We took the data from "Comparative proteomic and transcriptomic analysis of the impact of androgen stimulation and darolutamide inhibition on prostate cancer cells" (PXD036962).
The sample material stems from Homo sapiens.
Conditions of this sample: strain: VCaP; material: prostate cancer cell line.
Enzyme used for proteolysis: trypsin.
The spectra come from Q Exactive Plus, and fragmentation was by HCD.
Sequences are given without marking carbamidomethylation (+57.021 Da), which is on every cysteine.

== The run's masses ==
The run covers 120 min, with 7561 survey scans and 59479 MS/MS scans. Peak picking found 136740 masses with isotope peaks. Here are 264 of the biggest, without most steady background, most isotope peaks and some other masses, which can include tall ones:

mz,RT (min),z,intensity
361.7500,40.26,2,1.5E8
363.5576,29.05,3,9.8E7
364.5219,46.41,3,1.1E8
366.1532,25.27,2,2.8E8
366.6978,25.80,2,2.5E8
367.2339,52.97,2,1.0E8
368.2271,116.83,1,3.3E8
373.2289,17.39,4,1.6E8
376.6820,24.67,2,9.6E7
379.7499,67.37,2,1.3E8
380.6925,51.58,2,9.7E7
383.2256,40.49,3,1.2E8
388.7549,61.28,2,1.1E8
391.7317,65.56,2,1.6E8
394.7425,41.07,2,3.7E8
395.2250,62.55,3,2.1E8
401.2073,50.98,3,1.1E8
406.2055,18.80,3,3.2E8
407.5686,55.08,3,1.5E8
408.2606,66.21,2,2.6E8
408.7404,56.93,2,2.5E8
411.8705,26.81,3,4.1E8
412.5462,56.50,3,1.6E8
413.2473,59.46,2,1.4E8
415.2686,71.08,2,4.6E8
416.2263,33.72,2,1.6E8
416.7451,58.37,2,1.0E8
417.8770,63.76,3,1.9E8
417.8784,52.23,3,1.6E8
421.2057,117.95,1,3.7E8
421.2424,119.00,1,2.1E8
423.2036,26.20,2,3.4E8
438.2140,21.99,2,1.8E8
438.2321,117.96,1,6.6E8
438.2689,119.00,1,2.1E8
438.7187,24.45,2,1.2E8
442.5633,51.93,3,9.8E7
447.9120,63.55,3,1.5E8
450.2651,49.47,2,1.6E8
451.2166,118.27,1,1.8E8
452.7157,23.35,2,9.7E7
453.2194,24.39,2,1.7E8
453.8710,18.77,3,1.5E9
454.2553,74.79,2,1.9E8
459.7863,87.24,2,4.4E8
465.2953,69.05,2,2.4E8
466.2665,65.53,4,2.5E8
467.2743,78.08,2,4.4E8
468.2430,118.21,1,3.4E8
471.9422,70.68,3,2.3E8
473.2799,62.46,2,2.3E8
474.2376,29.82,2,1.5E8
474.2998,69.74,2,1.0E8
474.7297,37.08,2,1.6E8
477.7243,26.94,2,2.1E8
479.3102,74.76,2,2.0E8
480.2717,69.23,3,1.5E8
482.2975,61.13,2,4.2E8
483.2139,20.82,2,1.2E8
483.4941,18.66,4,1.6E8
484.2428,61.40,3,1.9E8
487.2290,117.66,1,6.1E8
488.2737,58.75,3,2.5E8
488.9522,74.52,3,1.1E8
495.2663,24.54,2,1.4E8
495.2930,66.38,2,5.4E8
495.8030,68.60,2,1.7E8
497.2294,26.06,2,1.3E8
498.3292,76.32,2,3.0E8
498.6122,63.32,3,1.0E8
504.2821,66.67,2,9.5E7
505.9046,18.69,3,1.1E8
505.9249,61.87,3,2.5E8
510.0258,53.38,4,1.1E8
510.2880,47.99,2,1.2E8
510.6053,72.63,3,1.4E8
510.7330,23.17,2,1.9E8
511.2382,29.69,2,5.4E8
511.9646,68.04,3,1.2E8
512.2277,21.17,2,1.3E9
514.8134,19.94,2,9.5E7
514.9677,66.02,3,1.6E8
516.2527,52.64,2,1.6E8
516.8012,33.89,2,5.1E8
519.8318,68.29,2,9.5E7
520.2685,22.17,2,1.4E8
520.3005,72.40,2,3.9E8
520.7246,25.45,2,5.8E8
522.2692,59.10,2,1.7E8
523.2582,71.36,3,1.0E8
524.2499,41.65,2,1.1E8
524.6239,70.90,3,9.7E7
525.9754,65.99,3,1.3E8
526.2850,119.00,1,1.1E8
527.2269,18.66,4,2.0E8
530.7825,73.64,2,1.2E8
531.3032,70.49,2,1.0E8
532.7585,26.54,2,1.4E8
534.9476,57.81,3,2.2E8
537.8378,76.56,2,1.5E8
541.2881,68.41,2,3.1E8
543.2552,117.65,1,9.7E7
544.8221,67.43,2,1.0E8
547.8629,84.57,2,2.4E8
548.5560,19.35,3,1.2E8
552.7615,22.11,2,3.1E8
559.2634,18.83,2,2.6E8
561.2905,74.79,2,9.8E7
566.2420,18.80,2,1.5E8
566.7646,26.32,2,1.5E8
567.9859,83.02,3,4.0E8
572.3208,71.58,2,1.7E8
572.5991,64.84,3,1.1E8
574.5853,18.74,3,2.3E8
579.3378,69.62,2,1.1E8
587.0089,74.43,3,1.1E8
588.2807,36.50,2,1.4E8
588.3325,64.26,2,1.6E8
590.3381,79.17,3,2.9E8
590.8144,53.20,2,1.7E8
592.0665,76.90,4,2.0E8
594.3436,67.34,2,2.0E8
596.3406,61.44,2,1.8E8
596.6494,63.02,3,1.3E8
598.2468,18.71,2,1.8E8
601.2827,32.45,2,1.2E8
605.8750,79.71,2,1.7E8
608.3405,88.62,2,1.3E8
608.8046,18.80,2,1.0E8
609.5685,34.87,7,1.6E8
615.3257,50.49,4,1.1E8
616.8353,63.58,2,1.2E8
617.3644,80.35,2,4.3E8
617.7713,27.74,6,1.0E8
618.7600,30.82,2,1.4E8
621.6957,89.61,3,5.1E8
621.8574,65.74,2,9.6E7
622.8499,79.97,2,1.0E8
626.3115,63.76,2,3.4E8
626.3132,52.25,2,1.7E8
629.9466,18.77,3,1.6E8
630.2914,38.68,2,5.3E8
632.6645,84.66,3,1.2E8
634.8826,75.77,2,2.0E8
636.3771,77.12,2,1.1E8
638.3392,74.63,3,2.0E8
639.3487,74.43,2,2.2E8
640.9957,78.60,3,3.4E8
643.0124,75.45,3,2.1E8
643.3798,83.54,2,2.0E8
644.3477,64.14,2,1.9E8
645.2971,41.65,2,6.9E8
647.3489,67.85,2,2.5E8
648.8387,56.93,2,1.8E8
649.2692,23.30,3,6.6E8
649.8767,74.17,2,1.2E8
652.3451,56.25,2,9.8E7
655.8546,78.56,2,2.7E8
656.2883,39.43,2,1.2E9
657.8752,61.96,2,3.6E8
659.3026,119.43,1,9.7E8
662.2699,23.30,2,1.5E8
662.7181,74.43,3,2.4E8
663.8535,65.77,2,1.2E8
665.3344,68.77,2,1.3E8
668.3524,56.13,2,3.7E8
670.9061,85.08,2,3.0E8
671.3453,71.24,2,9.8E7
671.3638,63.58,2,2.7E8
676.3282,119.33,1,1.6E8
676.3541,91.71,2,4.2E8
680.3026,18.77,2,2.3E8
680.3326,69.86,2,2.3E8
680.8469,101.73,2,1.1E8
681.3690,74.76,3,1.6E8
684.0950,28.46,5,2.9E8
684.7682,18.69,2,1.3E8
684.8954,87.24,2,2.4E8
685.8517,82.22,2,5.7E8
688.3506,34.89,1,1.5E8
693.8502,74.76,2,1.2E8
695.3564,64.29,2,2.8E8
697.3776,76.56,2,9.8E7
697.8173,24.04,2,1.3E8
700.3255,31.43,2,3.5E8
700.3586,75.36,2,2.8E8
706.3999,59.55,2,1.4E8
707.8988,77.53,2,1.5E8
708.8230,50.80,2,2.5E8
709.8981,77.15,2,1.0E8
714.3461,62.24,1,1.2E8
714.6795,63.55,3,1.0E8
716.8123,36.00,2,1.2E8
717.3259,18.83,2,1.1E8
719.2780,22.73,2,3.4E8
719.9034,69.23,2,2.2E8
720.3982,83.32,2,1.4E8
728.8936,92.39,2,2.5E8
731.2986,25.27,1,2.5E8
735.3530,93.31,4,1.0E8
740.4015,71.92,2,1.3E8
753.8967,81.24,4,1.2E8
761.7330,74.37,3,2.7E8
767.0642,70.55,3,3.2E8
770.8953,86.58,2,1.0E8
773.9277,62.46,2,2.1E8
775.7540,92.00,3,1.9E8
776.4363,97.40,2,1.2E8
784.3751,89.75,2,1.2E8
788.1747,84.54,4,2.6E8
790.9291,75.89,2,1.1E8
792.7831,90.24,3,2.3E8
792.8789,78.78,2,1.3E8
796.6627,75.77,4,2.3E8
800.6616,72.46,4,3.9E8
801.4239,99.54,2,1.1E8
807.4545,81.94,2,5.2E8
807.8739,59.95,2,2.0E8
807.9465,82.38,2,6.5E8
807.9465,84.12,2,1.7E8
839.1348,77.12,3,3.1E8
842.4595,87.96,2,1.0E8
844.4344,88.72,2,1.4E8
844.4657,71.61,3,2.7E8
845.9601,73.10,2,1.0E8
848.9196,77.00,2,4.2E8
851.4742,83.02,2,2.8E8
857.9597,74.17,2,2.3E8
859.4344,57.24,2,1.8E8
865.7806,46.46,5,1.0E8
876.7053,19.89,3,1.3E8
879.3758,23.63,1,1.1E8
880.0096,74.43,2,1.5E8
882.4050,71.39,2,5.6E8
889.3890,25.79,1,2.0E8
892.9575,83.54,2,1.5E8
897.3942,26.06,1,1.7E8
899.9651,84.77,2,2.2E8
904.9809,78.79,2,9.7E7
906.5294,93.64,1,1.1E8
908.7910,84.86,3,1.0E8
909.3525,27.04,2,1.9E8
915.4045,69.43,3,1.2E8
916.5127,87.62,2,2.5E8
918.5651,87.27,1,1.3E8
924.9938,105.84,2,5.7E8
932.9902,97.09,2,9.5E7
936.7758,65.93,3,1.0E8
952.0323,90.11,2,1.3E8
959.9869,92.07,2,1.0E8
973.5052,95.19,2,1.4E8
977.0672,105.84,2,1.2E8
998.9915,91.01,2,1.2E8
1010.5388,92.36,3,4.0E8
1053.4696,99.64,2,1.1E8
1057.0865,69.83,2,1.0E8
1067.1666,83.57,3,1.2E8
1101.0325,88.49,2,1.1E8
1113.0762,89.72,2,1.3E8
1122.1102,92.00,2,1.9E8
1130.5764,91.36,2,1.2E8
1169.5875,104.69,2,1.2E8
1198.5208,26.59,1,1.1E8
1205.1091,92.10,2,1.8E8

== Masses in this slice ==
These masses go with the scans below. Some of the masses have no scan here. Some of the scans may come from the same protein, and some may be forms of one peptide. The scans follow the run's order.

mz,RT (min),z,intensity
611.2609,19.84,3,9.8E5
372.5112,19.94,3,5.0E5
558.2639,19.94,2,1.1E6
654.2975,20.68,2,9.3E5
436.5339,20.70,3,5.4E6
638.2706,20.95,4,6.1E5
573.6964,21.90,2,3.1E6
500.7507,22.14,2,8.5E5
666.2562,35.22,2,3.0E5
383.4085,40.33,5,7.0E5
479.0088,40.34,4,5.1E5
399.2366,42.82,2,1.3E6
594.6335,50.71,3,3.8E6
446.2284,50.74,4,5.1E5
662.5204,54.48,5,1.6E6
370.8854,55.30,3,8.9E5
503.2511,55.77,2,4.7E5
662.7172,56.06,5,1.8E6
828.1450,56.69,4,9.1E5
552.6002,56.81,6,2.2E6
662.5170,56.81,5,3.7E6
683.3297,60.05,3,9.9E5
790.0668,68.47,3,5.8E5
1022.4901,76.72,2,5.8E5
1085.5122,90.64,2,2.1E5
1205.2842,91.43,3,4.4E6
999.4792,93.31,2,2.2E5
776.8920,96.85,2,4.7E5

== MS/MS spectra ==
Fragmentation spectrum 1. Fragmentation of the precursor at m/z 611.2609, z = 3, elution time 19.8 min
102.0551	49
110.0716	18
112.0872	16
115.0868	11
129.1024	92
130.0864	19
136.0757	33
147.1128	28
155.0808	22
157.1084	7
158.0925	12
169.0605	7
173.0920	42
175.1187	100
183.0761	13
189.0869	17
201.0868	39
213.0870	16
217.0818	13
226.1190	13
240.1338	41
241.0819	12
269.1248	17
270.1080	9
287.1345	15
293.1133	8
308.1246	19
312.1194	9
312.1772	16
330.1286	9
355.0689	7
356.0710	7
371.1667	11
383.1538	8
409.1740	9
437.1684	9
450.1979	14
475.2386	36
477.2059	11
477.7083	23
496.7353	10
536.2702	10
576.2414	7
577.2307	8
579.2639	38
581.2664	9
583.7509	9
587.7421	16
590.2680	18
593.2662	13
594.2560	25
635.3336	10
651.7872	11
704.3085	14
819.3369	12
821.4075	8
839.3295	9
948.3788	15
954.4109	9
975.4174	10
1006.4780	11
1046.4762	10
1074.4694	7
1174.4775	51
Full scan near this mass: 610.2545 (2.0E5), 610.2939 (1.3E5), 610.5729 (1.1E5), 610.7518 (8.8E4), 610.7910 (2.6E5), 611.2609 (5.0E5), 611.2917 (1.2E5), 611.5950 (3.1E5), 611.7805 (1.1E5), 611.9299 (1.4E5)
Marked peaks: 175.1187 = y1 | 1174.4775 = y9 | 102.0551 = a1 | 173.0920 = a2 | 201.0868 = b2 | 475.2386 = y3 | 136.0757 = immonium Y | 590.2680 = y4 | 110.0716 = immonium H | 312.1772 = y2 | 112.0872 = immonium R-NH3 | 587.7421 = y9++ | 948.3788 = y7 | 704.3085 = y5 | 183.0761 = b2-H2O | 158.0925 = y1-NH3 | 819.3369 = y6 | 651.7872 = y10++ | 312.1194 = int(AEE-H2O) | 330.1286 = int(AEE) | 383.1538 = b4-H2O | 157.1084 = y1-H2O
Best match: EAAEEKPEEDNDYHR [near certain, 98%]

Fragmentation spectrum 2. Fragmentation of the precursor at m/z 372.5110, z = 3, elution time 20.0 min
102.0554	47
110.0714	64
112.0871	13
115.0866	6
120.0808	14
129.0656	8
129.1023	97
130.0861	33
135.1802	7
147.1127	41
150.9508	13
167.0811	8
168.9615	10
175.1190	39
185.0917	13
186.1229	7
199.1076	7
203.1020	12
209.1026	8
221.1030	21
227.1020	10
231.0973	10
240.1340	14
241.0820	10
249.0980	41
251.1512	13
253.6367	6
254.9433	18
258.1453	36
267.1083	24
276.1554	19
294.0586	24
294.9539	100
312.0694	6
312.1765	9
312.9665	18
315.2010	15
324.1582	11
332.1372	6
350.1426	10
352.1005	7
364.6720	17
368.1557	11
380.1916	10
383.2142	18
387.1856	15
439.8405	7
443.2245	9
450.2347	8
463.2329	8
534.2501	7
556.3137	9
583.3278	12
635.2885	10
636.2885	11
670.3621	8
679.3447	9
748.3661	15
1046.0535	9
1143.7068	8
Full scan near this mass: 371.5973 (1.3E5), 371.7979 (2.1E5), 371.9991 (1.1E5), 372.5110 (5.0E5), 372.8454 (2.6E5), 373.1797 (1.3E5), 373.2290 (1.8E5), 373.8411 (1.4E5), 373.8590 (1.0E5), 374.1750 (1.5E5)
Marked peaks: 129.1023 = y1-H2O | 110.0714 = immonium H | 102.0554 = immonium E | 147.1127 = y1 | 258.1453 = y2-H2O | 130.0861 = y1-NH3 | 276.1554 = y2 | 748.3661 = y6 | 387.1856 = y3-H2O | 203.1020 = y3++ | 368.1557 = b3 | 635.2885 = y5 | 231.0973 = b2 | 350.1426 = b3-H2O | 380.1916 = int(EHL) | 443.2245 = y7++ | 463.2329 = b4-H2O
Best match: TEHLTEEEK [near certain, 99%]

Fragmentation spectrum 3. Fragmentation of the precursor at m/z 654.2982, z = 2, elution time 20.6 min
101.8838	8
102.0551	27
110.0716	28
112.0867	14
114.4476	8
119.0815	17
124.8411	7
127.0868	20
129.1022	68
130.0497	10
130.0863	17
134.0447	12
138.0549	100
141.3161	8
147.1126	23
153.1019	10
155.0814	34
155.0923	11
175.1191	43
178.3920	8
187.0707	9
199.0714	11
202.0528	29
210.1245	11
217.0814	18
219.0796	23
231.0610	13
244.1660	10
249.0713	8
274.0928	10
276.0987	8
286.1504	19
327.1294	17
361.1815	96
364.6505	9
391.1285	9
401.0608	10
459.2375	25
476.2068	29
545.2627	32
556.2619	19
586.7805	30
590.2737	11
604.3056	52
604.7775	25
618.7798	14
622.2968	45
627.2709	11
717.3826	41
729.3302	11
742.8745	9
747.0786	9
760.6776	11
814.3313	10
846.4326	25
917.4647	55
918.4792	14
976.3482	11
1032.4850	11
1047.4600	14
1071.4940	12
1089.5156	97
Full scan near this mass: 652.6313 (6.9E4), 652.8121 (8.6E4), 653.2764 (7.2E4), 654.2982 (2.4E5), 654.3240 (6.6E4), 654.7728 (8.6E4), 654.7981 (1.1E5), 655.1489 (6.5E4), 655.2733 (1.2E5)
Marked peaks: 1089.5156 = y10 | 361.1815 = y3 | 917.4647 = y8 | 604.3056 = y5 | 622.2968 = precursor-CH4SO++ | 175.1191 = y1 | 717.3826 = y6 | 155.0814 = b2-CH4SO | 545.2627 = y10++ | 586.7805 = y11-CH4SO++ | 476.2068 = y4 | 102.0551 = immonium E | 846.4326 = y7 | 459.2375 = y8++ | 219.0796 = b2 | 286.1504 = y2-H2O | 327.1294 = b4-CH4SO | 112.0867 = immonium R-NH3 | 618.7798 = y11++ | 1071.4940 = y10-H2O | 1032.4850 = y9 | 391.1285 = b4 | 187.0707 = int(DA) | 276.0987 = b3
Best match: AM[Oxidation]GDAEIKDGER [near certain, 99%]

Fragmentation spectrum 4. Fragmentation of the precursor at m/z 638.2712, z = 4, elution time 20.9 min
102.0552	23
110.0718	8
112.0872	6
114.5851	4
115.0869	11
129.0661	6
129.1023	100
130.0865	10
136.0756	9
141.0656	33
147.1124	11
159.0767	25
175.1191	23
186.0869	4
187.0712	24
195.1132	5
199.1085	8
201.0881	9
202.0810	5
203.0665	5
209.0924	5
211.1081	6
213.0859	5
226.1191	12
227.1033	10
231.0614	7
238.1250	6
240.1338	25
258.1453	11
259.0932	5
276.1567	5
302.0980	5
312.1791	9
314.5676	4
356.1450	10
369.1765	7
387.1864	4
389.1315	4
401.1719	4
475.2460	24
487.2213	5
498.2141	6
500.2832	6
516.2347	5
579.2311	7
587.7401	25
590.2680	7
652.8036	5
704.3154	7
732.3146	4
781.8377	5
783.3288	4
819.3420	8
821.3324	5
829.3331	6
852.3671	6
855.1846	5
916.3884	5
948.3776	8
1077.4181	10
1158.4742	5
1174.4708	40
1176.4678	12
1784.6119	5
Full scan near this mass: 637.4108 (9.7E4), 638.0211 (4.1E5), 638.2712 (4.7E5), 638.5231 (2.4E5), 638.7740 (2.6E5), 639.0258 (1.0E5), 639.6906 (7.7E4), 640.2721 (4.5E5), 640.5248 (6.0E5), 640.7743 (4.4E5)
Marked peaks: 1174.4708 = y9 | 159.0767 = a2 | 587.7401 = y9++ | 187.0712 = b2 | 475.2460 = y3 | 102.0552 = immonium E | 175.1191 = y1 | 1077.4181 = y8 | 356.1450 = int(PEE) | 312.1791 = y2 | 136.0756 = immonium Y | 110.0718 = immonium H | 819.3420 = y6 | 948.3776 = y7 | 590.2680 = y4 | 579.2311 = y9-NH3++ | 369.1765 = int(EEK-H2O) | 704.3154 = y5 | 238.1250 = y3++ | 112.0872 = immonium R-NH3 | 829.3331 = b8-H2O | 302.0980 = b3 | 916.3884 = y15++ | 401.1719 = y6-H2O++ | 387.1864 = int(EEK) | 389.1315 = b4
Best match: ADDSSNKEAAEEKPEEDNDYHR at M+1 [near certain, 98%]

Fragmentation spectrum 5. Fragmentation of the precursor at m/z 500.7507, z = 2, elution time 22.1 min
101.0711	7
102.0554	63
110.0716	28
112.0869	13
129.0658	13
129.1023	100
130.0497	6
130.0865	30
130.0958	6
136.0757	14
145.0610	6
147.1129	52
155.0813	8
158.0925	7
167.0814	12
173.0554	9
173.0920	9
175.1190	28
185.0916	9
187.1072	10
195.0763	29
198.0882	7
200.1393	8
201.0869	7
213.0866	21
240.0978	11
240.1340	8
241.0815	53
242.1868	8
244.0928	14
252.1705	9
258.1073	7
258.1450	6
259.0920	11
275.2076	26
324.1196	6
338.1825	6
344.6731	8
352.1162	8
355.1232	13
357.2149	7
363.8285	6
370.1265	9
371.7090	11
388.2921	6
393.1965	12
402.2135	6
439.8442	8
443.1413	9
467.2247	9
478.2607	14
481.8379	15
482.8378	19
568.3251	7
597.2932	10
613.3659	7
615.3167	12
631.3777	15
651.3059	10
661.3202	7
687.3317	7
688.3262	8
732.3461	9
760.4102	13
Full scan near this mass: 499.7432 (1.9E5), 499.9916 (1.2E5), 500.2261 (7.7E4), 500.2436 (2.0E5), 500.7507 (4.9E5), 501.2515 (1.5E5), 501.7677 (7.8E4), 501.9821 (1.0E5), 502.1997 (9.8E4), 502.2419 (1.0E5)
Marked peaks: 129.1023 = y1-H2O | 102.0554 = immonium E | 241.0815 = b2 | 147.1129 = y1 | 130.0865 = y1-NH3 | 275.2076 = y2 | 213.0866 = a2 | 631.3777 = y5 | 371.7090 = y6-H2O++ | 370.1265 = b3 | 352.1162 = b3-H2O | 613.3659 = y5-H2O | 101.0711 = immonium Q | 388.2921 = y3
Best match: [Gln->pyro-Glu]-QEEENIKK [near certain, 99%]

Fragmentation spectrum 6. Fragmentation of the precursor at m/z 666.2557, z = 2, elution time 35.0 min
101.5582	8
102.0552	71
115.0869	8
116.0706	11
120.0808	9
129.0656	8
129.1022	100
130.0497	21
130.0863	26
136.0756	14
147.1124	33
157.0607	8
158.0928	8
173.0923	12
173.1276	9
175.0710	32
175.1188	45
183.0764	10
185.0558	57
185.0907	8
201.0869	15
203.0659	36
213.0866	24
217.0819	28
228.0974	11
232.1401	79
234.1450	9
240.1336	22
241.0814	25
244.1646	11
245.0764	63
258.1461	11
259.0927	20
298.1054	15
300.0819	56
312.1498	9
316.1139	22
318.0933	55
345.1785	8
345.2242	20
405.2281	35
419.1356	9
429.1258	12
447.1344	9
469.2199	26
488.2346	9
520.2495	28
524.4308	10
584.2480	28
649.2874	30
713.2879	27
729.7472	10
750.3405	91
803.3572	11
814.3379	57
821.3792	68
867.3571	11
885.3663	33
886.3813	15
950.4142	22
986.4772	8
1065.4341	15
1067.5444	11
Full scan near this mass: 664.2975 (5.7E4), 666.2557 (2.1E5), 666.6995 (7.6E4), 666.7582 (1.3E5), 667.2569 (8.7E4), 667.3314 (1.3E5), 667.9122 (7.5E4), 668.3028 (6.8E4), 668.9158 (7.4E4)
Marked peaks: 750.3405 = y6-CH4SO | 102.0552 = immonium E | 821.3792 = y7-CH4SO | 185.0558 = b2-H2O | 814.3379 = y6 | 300.0819 = b3-H2O | 318.0933 = b3 | 175.1188 = y1 | 203.0659 = b2 | 885.3663 = y7 | 175.0710 = a2 | 649.2874 = y5-CH4SO | 520.2495 = y4-CH4SO | 584.2480 = y4 | 713.2879 = y5 | 469.2199 = y3 | 316.1139 = int(DEA) | 950.4142 = y8-CH4SO | 429.1258 = b4-H2O | 867.3571 = y7-H2O | 447.1344 = b4 | 120.0808 = immonium F | 158.0928 = y1-NH3
Best match: DSDEATEDFM[Oxidation]R [near certain, 99%]

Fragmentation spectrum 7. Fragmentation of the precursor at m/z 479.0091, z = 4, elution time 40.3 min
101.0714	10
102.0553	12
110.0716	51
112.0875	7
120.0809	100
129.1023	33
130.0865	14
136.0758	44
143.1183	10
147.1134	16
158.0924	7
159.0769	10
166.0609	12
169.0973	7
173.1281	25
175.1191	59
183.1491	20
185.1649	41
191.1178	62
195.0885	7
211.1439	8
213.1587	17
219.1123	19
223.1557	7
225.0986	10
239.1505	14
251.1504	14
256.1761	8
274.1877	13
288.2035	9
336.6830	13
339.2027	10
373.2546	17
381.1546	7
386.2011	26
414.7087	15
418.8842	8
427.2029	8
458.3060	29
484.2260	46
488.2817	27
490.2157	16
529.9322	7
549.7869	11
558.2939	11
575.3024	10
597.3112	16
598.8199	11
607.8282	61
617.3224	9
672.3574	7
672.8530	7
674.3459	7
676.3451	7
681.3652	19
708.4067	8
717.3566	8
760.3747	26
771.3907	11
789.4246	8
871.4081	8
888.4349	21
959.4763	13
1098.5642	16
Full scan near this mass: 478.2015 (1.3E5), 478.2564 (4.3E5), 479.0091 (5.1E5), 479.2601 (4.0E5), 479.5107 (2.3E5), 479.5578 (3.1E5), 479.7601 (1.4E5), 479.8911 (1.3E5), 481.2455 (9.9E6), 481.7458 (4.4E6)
Marked peaks: 175.1191 = y1 | 110.0716 = immonium H | 484.2260 = y4 | 136.0758 = immonium Y | 185.1649 = a2 | 760.3747 = y6 | 888.4349 = y7 | 213.1587 = b2 | 1098.5642 = y9 | 490.2157 = int(HQSH) | 597.3112 = y5 | 549.7869 = y9++ | 339.2027 = int(PLQ) | 101.0714 = immonium Q | 871.4081 = y7-NH3 | 717.3566 = y12-NH3++ | 427.2029 = y3 | 158.0924 = y1-NH3 | 529.9322 = y13+++ | 112.0875 = immonium R-NH3
Best match: IVIHQSHPLQYIGHDR [near certain, 99%]
Looks chimeric with: AFVRPSGTEDVVR [z=3] - 219.1123 = b2 | 274.1877 = y2 | 373.2546 = y3 | 488.2817 = y4 | 617.3224 = y5 | 959.4763 = y9

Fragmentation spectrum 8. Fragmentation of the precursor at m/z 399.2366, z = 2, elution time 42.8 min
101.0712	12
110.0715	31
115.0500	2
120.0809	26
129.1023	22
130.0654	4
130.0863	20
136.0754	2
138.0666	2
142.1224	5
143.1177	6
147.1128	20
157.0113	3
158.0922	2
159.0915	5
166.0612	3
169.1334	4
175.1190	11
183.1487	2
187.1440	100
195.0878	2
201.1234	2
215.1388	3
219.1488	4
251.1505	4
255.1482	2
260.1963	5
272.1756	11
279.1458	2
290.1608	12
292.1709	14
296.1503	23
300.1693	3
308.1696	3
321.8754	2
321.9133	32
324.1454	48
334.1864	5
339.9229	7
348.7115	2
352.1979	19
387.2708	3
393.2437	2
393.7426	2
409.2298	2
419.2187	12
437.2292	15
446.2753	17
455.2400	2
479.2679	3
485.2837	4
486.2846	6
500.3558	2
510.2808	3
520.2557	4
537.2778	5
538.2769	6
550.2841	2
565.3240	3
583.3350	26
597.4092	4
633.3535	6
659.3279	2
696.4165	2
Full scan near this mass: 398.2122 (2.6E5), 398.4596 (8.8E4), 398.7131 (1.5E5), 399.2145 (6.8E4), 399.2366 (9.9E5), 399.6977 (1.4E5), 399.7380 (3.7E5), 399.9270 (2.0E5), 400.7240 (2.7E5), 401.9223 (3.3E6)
Marked peaks: 187.1440 = a2 | 110.0715 = immonium H | 583.3350 = y5 | 352.1979 = b3 | 446.2753 = y4 | 292.1709 = y5++ | 175.1190 = y1 | 334.1864 = b3-H2O | 565.3240 = y5-H2O | 215.1388 = b2 | 696.4165 = y6 | 348.7115 = y6++ | 158.0922 = y1-NH3
Best match: TIHLTGR [very likely, 90%]

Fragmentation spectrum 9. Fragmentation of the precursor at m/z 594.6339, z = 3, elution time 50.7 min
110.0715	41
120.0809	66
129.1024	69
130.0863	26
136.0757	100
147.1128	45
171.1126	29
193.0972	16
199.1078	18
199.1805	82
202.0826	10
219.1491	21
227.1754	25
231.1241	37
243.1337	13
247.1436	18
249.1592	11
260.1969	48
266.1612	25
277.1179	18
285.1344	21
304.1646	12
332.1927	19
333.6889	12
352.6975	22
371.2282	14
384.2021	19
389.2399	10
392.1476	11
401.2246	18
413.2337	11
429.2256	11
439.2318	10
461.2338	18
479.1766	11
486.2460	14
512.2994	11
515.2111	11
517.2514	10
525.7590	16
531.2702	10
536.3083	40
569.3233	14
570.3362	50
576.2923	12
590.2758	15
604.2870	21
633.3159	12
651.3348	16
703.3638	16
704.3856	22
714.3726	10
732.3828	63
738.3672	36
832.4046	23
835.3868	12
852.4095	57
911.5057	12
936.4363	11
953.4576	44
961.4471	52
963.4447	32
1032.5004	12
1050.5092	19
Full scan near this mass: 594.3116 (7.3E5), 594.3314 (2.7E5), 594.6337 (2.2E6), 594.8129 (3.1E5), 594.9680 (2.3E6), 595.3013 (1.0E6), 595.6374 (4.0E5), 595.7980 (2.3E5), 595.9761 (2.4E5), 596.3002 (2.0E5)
Marked peaks: 136.0757 = immonium Y | 129.1024 = y1-H2O | 120.0809 = immonium F | 732.3828 = b6 | 852.4095 = y7 | 260.1969 = y2 | 147.1128 = y1 | 953.4576 = y8 | 110.0715 = immonium H | 536.3083 = y4 | 738.3672 = y6 | 171.1126 = int(PT-CO) | 130.0863 = y1-NH3 | 266.1612 = b2 | 704.3856 = a6 | 219.1491 = int(FV-CO) | 285.1344 = int(HF) | 1050.5092 = y9 | 384.2021 = int(HFV) | 277.1179 = int(FE) | 247.1436 = int(FV) | 199.1078 = int(PT) | 651.3348 = y5 | 525.7590 = y9++ | 371.2282 = y3-H2O | 569.3233 = b5 | 243.1337 = int(EL) | 304.1646 = int(FVG) | 1032.5004 = y9-H2O | 835.3868 = y7-NH3 | 413.2337 = b3 | 392.1476 = int(DFE) | 512.2994 = b4 | 936.4363 = y8-NH3 | 515.2111 = int(PTNSD) | 479.1766 = int(SDFE) | 389.2399 = y3 | 202.0826 = int(NS) | 714.3726 = b6-H2O
Best match: KHFVGYPTNSDFELK [near certain, 99%]

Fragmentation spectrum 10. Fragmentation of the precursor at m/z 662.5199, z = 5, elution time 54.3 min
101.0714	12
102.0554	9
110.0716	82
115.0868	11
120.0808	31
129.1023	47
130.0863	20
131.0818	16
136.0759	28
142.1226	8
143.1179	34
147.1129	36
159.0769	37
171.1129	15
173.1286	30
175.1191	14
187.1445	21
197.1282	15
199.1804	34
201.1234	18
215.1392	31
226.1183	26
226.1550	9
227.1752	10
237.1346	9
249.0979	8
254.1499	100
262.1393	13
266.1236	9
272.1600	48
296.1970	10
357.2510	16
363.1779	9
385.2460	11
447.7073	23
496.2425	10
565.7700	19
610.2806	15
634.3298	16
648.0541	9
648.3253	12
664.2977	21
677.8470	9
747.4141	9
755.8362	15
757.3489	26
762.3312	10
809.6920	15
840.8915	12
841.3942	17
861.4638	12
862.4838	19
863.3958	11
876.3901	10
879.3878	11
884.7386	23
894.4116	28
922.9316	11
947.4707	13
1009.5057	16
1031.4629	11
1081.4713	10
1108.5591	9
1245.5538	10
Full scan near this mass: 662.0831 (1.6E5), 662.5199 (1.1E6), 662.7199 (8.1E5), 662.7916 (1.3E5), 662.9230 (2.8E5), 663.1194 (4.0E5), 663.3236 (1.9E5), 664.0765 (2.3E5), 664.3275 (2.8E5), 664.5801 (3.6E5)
Marked peaks: 254.1499 = b3-H2O | 110.0716 = immonium H | 272.1600 = b3 | 129.1023 = y1-H2O | 159.0769 = b2 | 147.1129 = y1 | 199.1804 = int(LL-CO) | 143.1179 = int(GL-CO) | 120.0808 = immonium F | 215.1392 = int(LT) | 173.1286 = int(SL-CO) | 136.0759 = immonium Y | 894.4116 = y7 | 226.1183 = int(PQ) | 757.3489 = y6 | 884.7386 = y22+++ | 447.7073 = y7++ | 664.2977 = y16+++ | 187.1445 = int(LT-CO) | 130.0863 = y1-NH3 | 565.7700 = y9++ | 201.1234 = int(SL) | 841.3942 = y14++ iso1 | 131.0818 = a2 | 357.2510 = a4 | 610.2806 = y5 | 755.8362 = y12++ | 171.1129 = int(GL) | 197.1282 = int(LT-H2O) | 809.6920 = y20+++ | 262.1393 = y2 | 840.8915 = y14++ | 101.0714 = immonium Q | 1031.4629 = y8 | 385.2460 = b4 | 496.2425 = y4 | 876.3901 = y7-H2O | 1081.4713 = y18++ | 1245.5538 = y10 | 227.1752 = int(LL) | 363.1779 = int(PQH) | 266.1236 = int(QH) | 237.1346 = int(VH)
Best match: ASLLTGLPQHQNGM[Oxidation]YGLHQDVHHFNSFDK at M+1 [very likely, 90%]

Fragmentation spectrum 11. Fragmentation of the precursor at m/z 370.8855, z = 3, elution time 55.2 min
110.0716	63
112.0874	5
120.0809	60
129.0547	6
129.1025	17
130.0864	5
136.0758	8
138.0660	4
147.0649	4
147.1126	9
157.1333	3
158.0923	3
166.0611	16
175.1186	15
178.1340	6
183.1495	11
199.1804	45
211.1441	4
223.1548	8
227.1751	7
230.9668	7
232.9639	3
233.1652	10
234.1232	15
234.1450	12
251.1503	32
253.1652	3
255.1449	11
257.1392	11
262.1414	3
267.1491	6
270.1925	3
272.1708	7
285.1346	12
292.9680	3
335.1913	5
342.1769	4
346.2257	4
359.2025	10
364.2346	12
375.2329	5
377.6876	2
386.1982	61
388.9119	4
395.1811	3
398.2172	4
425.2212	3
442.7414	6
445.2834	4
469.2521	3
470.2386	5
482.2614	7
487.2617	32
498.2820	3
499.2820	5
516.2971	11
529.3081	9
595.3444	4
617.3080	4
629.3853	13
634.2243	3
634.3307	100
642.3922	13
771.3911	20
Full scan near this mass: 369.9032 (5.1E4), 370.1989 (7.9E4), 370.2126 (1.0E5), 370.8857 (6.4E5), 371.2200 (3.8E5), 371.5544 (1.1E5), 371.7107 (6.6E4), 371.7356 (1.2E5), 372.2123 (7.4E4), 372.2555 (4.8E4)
Marked peaks: 634.3307 = y5 | 110.0716 = immonium H | 386.1982 = y6++ | 120.0809 = immonium F | 199.1804 = a2 | 251.1503 = int(LH) | 487.2617 = y4 | 771.3911 = y6 | 175.1186 = y1 | 285.1346 = int(HF) | 364.2346 = int(LLH) | 255.1449 = y2-NH3 | 257.1392 = int(HF-CO) | 359.2025 = y3 | 223.1548 = int(LH-CO) | 272.1708 = y2 | 227.1751 = b2 | 442.7414 = y7++ | 470.2386 = y4-NH3 | 499.2820 = y8++ | 112.0874 = immonium R-NH3 | 342.1769 = y3-NH3 | 398.2172 = int(LHF) | 617.3080 = y5-NH3 | 469.2521 = y4-H2O | 158.0923 = y1-NH3 | 377.6876 = y6-NH3++
Best match: LLLHFQSPR [near certain, 99%]

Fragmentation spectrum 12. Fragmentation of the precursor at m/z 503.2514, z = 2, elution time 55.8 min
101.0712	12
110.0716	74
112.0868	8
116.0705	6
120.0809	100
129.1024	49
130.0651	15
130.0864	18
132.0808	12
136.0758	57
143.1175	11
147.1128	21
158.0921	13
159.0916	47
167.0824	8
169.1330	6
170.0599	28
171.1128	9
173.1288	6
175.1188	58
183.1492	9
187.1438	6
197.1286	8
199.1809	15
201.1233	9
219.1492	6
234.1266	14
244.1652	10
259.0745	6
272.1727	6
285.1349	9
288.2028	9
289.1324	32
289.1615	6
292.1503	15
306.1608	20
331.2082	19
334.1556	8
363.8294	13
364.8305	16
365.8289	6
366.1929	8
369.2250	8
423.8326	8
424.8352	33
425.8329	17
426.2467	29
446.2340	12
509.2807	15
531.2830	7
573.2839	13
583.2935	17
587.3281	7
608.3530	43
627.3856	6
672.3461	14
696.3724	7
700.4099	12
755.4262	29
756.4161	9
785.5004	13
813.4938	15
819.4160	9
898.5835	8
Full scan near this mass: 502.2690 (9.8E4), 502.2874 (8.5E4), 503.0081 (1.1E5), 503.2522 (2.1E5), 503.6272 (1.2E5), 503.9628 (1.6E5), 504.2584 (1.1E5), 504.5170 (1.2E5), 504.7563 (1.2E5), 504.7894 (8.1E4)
Marked peaks: 120.0809 = immonium F | 175.1188 = y1 | 159.0916 = immonium W | 608.3530 = y6-CH4SO | 426.2467 = y4 | 755.4262 = y7-CH4SO | 306.1608 = a2 | 509.2807 = y5-CH4SO | 672.3461 = y6 | 158.0921 = y1-NH3 | 573.2839 = y5 | 819.4160 = y7 | 112.0868 = immonium R-NH3 | 334.1556 = b2 | 369.2250 = y3 | 272.1727 = y2
Best match: WFVM[Oxidation]GPPR [near certain, 99%]

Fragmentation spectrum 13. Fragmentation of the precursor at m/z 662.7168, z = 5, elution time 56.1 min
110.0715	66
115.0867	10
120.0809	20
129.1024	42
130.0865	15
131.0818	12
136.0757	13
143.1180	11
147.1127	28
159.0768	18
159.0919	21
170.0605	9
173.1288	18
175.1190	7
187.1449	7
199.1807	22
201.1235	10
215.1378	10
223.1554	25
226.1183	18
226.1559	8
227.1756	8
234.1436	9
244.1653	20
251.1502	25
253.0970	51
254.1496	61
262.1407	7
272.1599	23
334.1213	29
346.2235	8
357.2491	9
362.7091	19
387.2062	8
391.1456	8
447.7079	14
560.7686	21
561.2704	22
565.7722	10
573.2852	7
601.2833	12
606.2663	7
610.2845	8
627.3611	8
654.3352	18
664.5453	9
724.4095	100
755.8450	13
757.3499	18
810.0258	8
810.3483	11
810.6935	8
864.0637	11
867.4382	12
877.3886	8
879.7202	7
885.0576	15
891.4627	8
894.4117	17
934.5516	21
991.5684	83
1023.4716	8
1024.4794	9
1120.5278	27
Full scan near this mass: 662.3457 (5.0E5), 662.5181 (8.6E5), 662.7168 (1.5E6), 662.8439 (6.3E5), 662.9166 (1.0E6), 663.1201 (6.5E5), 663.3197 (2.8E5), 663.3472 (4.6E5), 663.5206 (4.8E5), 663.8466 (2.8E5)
Marked peaks: 110.0715 = immonium H | 254.1496 = b3-H2O | 129.1024 = y1-H2O | 147.1127 = y1 | 272.1599 = b3 | 244.1653 = a3 | 120.0809 = immonium F | 757.3499 = y6 | 159.0768 = b2 | 894.4117 = y7 | 130.0865 = y1-NH3 | 885.0576 = y22+++ | 447.7079 = y7++ | 755.8450 = y12++ | 136.0757 = immonium Y | 131.0818 = a2 | 565.7722 = y9++ | 810.0258 = y20+++ | 610.2845 = y5 | 877.3886 = y7-NH3 | 606.2663 = int(PQHQN[Deamidated]) | 262.1407 = y2
Best match: ASLLTGLPQHQN[Deamidated]GM[Oxidation]YGLHQDVHHFNSFDK at M+1 [likely, 80%]

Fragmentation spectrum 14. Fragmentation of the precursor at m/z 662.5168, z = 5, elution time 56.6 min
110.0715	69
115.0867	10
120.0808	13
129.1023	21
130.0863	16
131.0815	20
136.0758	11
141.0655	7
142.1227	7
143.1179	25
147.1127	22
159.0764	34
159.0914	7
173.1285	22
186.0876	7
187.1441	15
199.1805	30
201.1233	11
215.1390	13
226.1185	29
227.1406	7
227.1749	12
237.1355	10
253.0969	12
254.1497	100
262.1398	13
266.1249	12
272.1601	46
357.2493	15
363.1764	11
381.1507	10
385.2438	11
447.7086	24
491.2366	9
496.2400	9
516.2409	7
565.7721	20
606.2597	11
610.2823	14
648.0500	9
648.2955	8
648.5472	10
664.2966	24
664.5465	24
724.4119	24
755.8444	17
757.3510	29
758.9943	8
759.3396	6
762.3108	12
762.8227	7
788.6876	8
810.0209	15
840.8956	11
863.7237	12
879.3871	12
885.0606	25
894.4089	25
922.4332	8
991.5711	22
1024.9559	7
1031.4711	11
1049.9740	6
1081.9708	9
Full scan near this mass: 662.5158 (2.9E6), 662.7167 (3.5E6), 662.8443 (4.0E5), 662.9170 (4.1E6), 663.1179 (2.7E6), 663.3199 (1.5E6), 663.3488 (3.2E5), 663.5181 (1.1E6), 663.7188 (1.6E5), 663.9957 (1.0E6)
Marked peaks: 254.1497 = b3-H2O | 110.0715 = immonium H | 272.1601 = b3 | 159.0764 = b2 | 199.1805 = int(LL-CO) | 226.1185 = int(PQ) | 757.3510 = y6 | 885.0606 = y22+++ | 894.4089 = y7 | 447.7086 = y7++ | 664.2966 = y16+++ | 147.1127 = y1 | 173.1285 = int(SL-CO) | 129.1023 = y1-H2O | 131.0815 = a2 | 565.7721 = y9++ | 755.8444 = y12++ | 130.0863 = y1-NH3 | 187.1441 = int(LT-CO) | 810.0209 = y20+++ | 357.2493 = a4 | 610.2823 = y5 | 215.1390 = int(LT) | 262.1398 = y2 | 120.0808 = immonium F | 266.1249 = int(QH) | 227.1749 = int(LL) | 363.1764 = int(PQH) | 1031.4711 = y8 | 840.8956 = y14++ | 606.2597 = int(PQHQN[Deamidated]) | 385.2438 = b4 | 201.1233 = int(SL) | 136.0758 = immonium Y | 381.1507 = int(HQN[Deamidated]) | 237.1355 = int(VH) | 491.2366 = int(PQHQ) | 496.2400 = y4 | 1081.9708 = y18++ | 922.4332 = y15++ | 516.2409 = y8++ | 141.0655 = b2-H2O | 1049.9740 = y18-CH4SO++
Best match: ASLLTGLPQHQN[Deamidated]GM[Oxidation]YGLHQDVHHFNSFDK [very likely, 85%]

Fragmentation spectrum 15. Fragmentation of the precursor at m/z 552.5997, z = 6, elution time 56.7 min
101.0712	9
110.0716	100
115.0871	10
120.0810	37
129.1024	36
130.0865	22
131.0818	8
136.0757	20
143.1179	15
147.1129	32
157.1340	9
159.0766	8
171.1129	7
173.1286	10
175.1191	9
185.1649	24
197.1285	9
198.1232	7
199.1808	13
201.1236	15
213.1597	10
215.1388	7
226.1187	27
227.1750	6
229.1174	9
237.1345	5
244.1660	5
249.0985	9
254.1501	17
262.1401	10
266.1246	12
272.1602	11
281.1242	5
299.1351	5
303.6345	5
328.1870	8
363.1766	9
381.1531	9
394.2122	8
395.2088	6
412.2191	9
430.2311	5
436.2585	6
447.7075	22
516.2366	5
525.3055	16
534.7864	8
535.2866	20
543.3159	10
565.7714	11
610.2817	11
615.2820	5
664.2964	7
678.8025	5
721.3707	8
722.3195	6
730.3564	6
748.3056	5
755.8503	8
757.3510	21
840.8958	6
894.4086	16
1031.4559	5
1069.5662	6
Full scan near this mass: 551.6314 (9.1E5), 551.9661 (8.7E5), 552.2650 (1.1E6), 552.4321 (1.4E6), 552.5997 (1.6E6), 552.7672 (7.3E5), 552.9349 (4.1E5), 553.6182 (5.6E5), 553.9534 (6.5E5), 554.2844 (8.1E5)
Marked peaks: 110.0716 = immonium H | 120.0810 = immonium F | 129.1024 = y1-H2O | 147.1129 = y1 | 226.1187 = int(PQ) | 130.0865 = y1-NH3 | 447.7075 = y7++ | 757.3510 = y6 | 136.0757 = immonium Y | 254.1501 = b3-H2O | 894.4086 = y7 | 525.3055 = b6-H2O | 201.1236 = int(SL) | 143.1179 = int(GL-CO) | 199.1808 = int(LL-CO) | 266.1246 = int(QH) | 565.7714 = y9++ | 272.1602 = b3 | 610.2817 = y5 | 173.1286 = int(SL-CO) | 543.3159 = b6 | 262.1401 = y2 | 363.1766 = int(PQH) | 101.0712 = immonium Q | 197.1285 = int(LT-H2O) | 381.1531 = int(HQN[Deamidated]) | 159.0766 = b2 | 755.8503 = y12++ | 131.0818 = a2 | 215.1388 = int(LT) | 171.1129 = int(GL) | 664.2964 = y16+++ | 198.1232 = int(PQ-CO) | 840.8958 = y14++ | 227.1750 = int(LL) | 244.1660 = a3 | 516.2366 = y8++ | 237.1345 = int(VH) | 615.2820 = y15+++ | 1031.4559 = y8 | 678.8025 = y11-NH3++
Best match: ASLLTGLPQHQN[Deamidated]GM[Oxidation]YGLHQDVHHFNSFDK at M+2 [likely, 80%]

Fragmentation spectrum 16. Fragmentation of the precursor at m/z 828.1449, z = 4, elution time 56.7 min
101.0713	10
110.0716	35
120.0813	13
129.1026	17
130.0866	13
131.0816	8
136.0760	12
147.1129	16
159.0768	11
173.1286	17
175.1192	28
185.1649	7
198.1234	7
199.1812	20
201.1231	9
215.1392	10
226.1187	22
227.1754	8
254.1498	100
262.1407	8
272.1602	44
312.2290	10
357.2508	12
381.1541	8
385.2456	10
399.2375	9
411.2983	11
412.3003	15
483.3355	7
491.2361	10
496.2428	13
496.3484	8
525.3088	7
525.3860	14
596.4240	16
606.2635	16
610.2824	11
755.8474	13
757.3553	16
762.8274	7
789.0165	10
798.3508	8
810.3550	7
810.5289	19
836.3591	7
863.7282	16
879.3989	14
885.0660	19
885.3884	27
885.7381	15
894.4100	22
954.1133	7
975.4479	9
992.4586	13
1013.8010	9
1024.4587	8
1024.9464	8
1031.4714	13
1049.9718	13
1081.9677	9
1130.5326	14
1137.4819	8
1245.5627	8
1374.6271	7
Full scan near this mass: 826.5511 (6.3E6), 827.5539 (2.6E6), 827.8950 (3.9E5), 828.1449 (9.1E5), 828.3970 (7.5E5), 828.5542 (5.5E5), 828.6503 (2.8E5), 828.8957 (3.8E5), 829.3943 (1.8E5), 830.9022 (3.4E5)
Marked peaks: 254.1498 = b3-H2O | 272.1602 = b3 | 110.0716 = immonium H | 226.1187 = int(PQ) | 894.4100 = y7 | 199.1812 = int(LL-CO) | 885.0660 = y22+++ | 129.1026 = y1-H2O | 173.1286 = int(SL-CO) | 147.1129 = y1 | 757.3553 = y6 | 606.2635 = int(PQHQN[Deamidated]) | 1130.5326 = y9 | 1049.9718 = y18-CH4SO++ | 120.0813 = immonium F | 755.8474 = y12++ | 496.2428 = y4 | 1031.4714 = y8 | 992.4586 = y17-CH4SO++ | 130.0866 = y1-NH3 | 136.0760 = immonium Y | 357.2508 = a4 | 610.2824 = y5 | 159.0768 = b2 | 101.0713 = immonium Q | 215.1392 = int(LT) | 385.2456 = b4 | 491.2361 = int(PQHQ) | 201.1231 = int(SL) | 1081.9677 = y18++ | 975.4479 = y25+++ | 262.1407 = y2 | 1245.5627 = y10 | 227.1754 = int(LL) | 1024.4587 = y17++ | 131.0816 = a2 | 381.1541 = int(HQN[Deamidated]) | 1137.4819 = y19-NH3++ | 1374.6271 = y23-H2O++ | 525.3088 = b6-H2O | 198.1234 = int(PQ-CO)
Best match: ASLLTGLPQHQN[Deamidated]GM[Oxidation]YGLHQDVHHFNSFDK at M+1 [very likely, 85%]

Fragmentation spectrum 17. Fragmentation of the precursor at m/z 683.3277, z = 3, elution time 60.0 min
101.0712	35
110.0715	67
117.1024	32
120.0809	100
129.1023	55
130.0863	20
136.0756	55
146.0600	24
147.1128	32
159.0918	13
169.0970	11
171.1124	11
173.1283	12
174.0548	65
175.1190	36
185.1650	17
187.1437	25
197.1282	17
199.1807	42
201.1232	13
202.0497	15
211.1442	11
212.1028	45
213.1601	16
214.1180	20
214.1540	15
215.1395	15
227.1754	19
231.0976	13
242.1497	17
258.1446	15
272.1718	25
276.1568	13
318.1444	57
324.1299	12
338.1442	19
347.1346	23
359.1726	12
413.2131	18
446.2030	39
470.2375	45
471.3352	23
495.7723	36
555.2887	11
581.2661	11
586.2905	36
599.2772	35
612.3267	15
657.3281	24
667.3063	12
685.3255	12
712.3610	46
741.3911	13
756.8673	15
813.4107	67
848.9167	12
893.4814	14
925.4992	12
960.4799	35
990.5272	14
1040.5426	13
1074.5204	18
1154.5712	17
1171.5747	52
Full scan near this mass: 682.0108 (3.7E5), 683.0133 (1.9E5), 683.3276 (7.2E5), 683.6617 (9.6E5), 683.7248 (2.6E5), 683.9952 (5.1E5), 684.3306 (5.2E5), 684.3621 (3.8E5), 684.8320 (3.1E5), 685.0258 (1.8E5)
Marked peaks: 120.0809 = immonium F | 813.4107 = y7 | 110.0715 = immonium H | 318.1444 = b2 | 129.1023 = y1-H2O | 1171.5747 = y10 | 712.3610 = y6 | 212.1028 = int(PN) | 470.2375 = y4 | 446.2030 = b3 | 586.2905 = y10++ | 960.4799 = y8 | 599.2772 = y5 | 101.0712 = immonium Q | 147.1128 = y1 | 187.1437 = int(TL-CO) | 347.1346 = int(W[Dioxidation]Q) | 130.0863 = y1-NH3 | 1074.5204 = y9 | 413.2131 = y3 | 197.1282 = int(TL-H2O) | 242.1497 = int(QL) | 258.1446 = y2-H2O | 215.1395 = int(TL) | 214.1540 = int(QL-CO) | 276.1568 = y2 | 159.0918 = immonium W | 685.3255 = b6-H2O | 324.1299 = int(EGH) | 359.1726 = int(PNF) | 581.2661 = y5-H2O | 171.1124 = int(LG)
Best match: VW[Dioxidation]QLGSSSPNFTLEGHEK [very likely, 90%]

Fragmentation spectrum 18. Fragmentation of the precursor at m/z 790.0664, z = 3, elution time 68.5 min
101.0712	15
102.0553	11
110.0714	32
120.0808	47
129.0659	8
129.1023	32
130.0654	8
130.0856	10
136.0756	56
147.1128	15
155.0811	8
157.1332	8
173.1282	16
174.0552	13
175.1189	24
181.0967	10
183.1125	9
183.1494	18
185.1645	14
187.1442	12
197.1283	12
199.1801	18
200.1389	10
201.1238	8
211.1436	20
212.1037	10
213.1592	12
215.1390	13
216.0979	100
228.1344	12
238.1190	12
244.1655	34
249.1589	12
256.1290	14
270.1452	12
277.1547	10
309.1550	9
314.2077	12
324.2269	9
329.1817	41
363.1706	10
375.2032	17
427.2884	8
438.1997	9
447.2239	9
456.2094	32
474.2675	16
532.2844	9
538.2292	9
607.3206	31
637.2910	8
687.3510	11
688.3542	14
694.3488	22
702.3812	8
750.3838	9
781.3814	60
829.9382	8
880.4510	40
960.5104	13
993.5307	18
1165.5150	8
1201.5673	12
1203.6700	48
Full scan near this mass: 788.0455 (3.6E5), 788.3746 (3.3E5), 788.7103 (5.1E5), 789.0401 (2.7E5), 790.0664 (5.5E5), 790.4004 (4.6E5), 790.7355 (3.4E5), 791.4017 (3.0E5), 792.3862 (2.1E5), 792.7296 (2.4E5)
Marked peaks: 216.0979 = b2 | 781.3814 = y7 | 136.0756 = immonium Y | 1203.6700 = y11 | 329.1817 = b3 | 880.4510 = y8 | 244.1655 = y2 | 110.0714 = immonium H | 456.2094 = int(PGTAE) | 129.1023 = y1-H2O | 607.3206 = y5 | 694.3488 = y6 | 211.1436 = int(PL) | 993.5307 = y9 | 183.1494 = int(PL-CO) | 147.1128 = y1 | 185.1645 = int(LV-CO) | 256.1290 = int(PGT) | 228.1344 = int(NL) | 249.1589 = int(LY-CO) | 238.1190 = int(PGT-H2O) | 213.1592 = int(LV) | 102.0553 = immonium E | 130.0856 = y1-NH3 | 200.1389 = int(NL-CO) | 277.1547 = int(LY) | 324.2269 = int(PLL) | 829.9382 = y16++ | 702.3812 = y13++ | 155.0811 = int(PG) | 1165.5150 = b10
Best match: TNLYW[Dioxidation]PGTAEPLLVSSPEHPK [very likely, 85%]

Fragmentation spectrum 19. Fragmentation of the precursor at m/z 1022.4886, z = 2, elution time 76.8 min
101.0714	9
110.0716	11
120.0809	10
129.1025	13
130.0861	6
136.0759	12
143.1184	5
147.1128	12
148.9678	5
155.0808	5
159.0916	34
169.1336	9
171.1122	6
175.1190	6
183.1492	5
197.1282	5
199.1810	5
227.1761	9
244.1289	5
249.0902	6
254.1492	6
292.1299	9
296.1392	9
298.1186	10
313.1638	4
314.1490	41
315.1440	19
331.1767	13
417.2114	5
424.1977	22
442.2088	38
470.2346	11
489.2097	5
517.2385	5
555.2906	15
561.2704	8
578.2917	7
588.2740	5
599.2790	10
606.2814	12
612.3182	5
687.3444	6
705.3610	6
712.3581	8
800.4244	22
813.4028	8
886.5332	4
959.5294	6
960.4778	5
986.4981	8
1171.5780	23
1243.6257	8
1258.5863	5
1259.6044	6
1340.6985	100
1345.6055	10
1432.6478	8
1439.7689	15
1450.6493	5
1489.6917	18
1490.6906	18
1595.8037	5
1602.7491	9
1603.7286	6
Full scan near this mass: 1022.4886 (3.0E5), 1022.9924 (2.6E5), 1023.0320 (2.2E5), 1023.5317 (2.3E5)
Against scan 17, this peptide measures about 4.00 Da lighter. The peaks in common include that scan's y1, y4, y5, y6, y7, y8 and y10. Shifted by that mass: that scan's b2 to 314.1490, b3 to 442.2088.
Marked peaks: 314.1490 = b2 | 442.2088 = b3 | 159.0916 = immonium W | 1171.5780 = y10 | 424.1977 = b3-H2O | 315.1440 = int(WQ) | 1490.6906 = y14 iso1 | 1489.6917 = y14 | 555.2906 = b4 | 129.1025 = y1-H2O | 147.1128 = y1 | 470.2346 = y4 | 110.0716 = immonium H | 599.2790 = y5 | 120.0809 = immonium F | 101.0714 = immonium Q | 296.1392 = b2-H2O | 1602.7491 = y15 | 813.4028 = y7 | 712.3581 = y6 | 1432.6478 = y13 | 171.1122 = int(LG) | 130.0861 = y1-NH3 | 1258.5863 = y11 | 960.4778 = y8 | 143.1184 = int(LG-CO) | 612.3182 = b5
Best match: [Formyl]-VWQLGSSSPNFTLEGHEK [very likely, 85%]

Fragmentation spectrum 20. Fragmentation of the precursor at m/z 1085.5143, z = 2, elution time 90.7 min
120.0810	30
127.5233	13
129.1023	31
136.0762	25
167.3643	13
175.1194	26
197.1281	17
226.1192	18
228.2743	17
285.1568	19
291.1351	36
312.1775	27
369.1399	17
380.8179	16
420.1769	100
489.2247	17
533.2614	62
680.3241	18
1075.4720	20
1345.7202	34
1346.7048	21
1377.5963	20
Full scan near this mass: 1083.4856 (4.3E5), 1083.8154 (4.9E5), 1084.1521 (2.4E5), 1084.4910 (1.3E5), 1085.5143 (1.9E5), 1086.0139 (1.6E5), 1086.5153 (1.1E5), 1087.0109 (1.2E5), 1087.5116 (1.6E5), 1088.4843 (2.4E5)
Marked peaks: 420.1769 = b3 | 533.2614 = b4 | 291.1351 = b2 | 120.0810 = immonium F | 312.1775 = y2 | 175.1194 = y1 | 136.0762 = immonium Y | 1377.5963 = y14 | 1075.4720 = y11 | 680.3241 = b5
Best match: [Formyl]-YVELFLNSTAGASGGAYEHR [toss-up, 40%]

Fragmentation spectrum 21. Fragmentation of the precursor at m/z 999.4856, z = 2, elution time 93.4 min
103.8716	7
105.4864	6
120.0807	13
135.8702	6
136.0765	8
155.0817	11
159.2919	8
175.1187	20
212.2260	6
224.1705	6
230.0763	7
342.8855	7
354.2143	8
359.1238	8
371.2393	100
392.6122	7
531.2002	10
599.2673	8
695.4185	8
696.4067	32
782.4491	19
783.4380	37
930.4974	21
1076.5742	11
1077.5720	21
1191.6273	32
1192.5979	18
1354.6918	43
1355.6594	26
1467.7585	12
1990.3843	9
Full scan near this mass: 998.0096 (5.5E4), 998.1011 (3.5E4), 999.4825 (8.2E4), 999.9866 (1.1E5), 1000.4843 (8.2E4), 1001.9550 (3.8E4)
Marked peaks: 371.2393 = y3 | 1354.6918 = y11 | 783.4380 = y7 | 696.4067 = y6 | 1191.6273 = y10 | 930.4974 = y8 | 1077.5720 = y9 | 175.1187 = y1 | 120.0807 = immonium F | 1467.7585 = y12 | 155.0817 = b2-H2O | 531.2002 = b5 | 136.0765 = immonium Y | 354.2143 = y3-NH3 | 230.0763 = int(ND)
Best match: ATENDIYNFFSPLN[Deamidated]PVR [very likely, 95%]

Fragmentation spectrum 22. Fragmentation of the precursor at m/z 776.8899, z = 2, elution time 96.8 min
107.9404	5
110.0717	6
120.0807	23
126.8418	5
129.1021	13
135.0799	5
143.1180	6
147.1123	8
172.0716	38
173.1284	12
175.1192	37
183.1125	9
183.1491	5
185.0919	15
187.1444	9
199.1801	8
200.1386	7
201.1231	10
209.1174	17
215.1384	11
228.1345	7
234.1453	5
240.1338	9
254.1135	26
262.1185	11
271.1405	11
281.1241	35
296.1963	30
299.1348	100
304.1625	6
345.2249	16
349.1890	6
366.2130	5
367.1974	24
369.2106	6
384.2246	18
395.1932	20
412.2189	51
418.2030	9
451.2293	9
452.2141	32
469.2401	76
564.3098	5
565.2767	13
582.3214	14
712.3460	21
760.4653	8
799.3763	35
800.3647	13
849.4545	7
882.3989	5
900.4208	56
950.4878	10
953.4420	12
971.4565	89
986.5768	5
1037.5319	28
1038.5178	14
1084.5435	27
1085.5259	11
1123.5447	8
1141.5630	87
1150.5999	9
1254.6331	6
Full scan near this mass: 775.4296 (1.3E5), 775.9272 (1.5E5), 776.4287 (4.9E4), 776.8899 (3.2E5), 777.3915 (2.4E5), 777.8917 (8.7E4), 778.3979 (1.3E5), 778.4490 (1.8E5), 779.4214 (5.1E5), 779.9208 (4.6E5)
Marked peaks: 299.1348 = b3 | 971.4565 = y8 | 1141.5630 = y10 | 469.2401 = b5 | 900.4208 = y7 | 412.2189 = b4 | 172.0716 = int(GN) | 175.1192 = y1 | 281.1241 = b3-H2O | 799.3763 = y6 | 452.2141 = b5-NH3 | 1084.5435 = y9 | 120.0807 = immonium F | 712.3460 = y5 | 395.1932 = b4-NH3 | 384.2246 = a4 | 185.0919 = b2 | 582.3214 = b6 | 565.2767 = y4 | 953.4420 = y8-H2O | 271.1405 = a3 | 262.1185 = int(FN) | 451.2293 = b5-H2O | 418.2030 = y3 | 1123.5447 = y10-H2O | 200.1386 = int(NL-CO) | 228.1345 = int(NL) | 1254.6331 = y11 | 304.1625 = y2 | 564.3098 = b6-H2O
Best match: [Formyl]-VGNLGLATSFFNER [likely, 80%]

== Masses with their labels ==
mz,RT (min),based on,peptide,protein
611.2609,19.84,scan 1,EAAEEKPEEDNDYHR,PCGF3
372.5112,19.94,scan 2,TEHLTEEEK,ANKRD13A
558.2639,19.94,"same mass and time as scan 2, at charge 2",TEHLTEEEK,ANKRD13A
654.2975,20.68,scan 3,AM[Oxidation]GDAEIKDGER,COPB2
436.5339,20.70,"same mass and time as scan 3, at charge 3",AM[Oxidation]GDAEIKDGER,COPB2
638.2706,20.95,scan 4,ADDSSNKEAAEEKPEEDNDYHR at M+1,PCGF3
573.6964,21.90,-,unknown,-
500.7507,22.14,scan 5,[Gln->pyro-Glu]-QEEENIKK,NBEA
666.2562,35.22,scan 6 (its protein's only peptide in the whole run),DSDEATEDFM[Oxidation]R,PFKFB4 (rests on one peptide)
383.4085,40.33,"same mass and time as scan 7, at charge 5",IVIHQSHPLQYIGHDR,PCGF3
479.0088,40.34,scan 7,IVIHQSHPLQYIGHDR,PCGF3
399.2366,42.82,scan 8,TIHLTGR,SGSH
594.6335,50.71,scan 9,KHFVGYPTNSDFELK,PTGR1
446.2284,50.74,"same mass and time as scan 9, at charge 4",KHFVGYPTNSDFELK,PTGR1
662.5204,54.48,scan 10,ASLLTGLPQHQNGM[Oxidation]YGLHQDVHHFNSFDK at M+1,SGSH
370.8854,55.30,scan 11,LLLHFQSPR,SEZ6L2
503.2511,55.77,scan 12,WFVM[Oxidation]GPPR,JMJD6
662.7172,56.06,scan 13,ASLLTGLPQHQN[Deamidated]GM[Oxidation]YGLHQDVHHFNSFDK at M+1 (uncertain),"SGSH, if the peptide is right"
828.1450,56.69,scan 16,ASLLTGLPQHQN[Deamidated]GM[Oxidation]YGLHQDVHHFNSFDK at M+1,SGSH
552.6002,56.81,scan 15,ASLLTGLPQHQN[Deamidated]GM[Oxidation]YGLHQDVHHFNSFDK at M+2 (uncertain),"SGSH, if the peptide is right"
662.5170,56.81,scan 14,ASLLTGLPQHQN[Deamidated]GM[Oxidation]YGLHQDVHHFNSFDK,SGSH
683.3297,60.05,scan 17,VW[Dioxidation]QLGSSSPNFTLEGHEK,COPB2
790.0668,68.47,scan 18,TNLYW[Dioxidation]PGTAEPLLVSSPEHPK,SGSH
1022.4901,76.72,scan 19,[Formyl]-VWQLGSSSPNFTLEGHEK,COPB2
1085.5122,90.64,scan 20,[Formyl]-YVELFLNSTAGASGGAYEHR (only a guess),"HNRNPH1, if the peptide is right"
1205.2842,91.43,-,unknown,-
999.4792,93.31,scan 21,ATENDIYNFFSPLN[Deamidated]PVR,HNRNPH1 (or a close relative)
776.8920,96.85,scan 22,[Formyl]-VGNLGLATSFFNER (uncertain),"DDX3X, if the peptide is right"

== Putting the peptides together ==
- Scans 1, 4 and 7: 3 peptides of Polycomb group RING finger protein 3 (PCGF3, Q3KNV8). These scans cover residues 57-72 and 129-150 of its 242 residues.
- Scans 3, 17 and 19: 2 peptides of Coatomer subunit beta' (COPB2, P35606). These scans cover residues 169-186 and 329-340 of its 906 residues.
- Scans 8, 10, 14, 16 and 18: 3 peptides of N-sulphoglucosamine sulphohydrolase (SGSH, P51688). These scans cover residues 75-103, 283-303 and 340-346 of its 502 residues. Scans 13 and 15 may belong here too.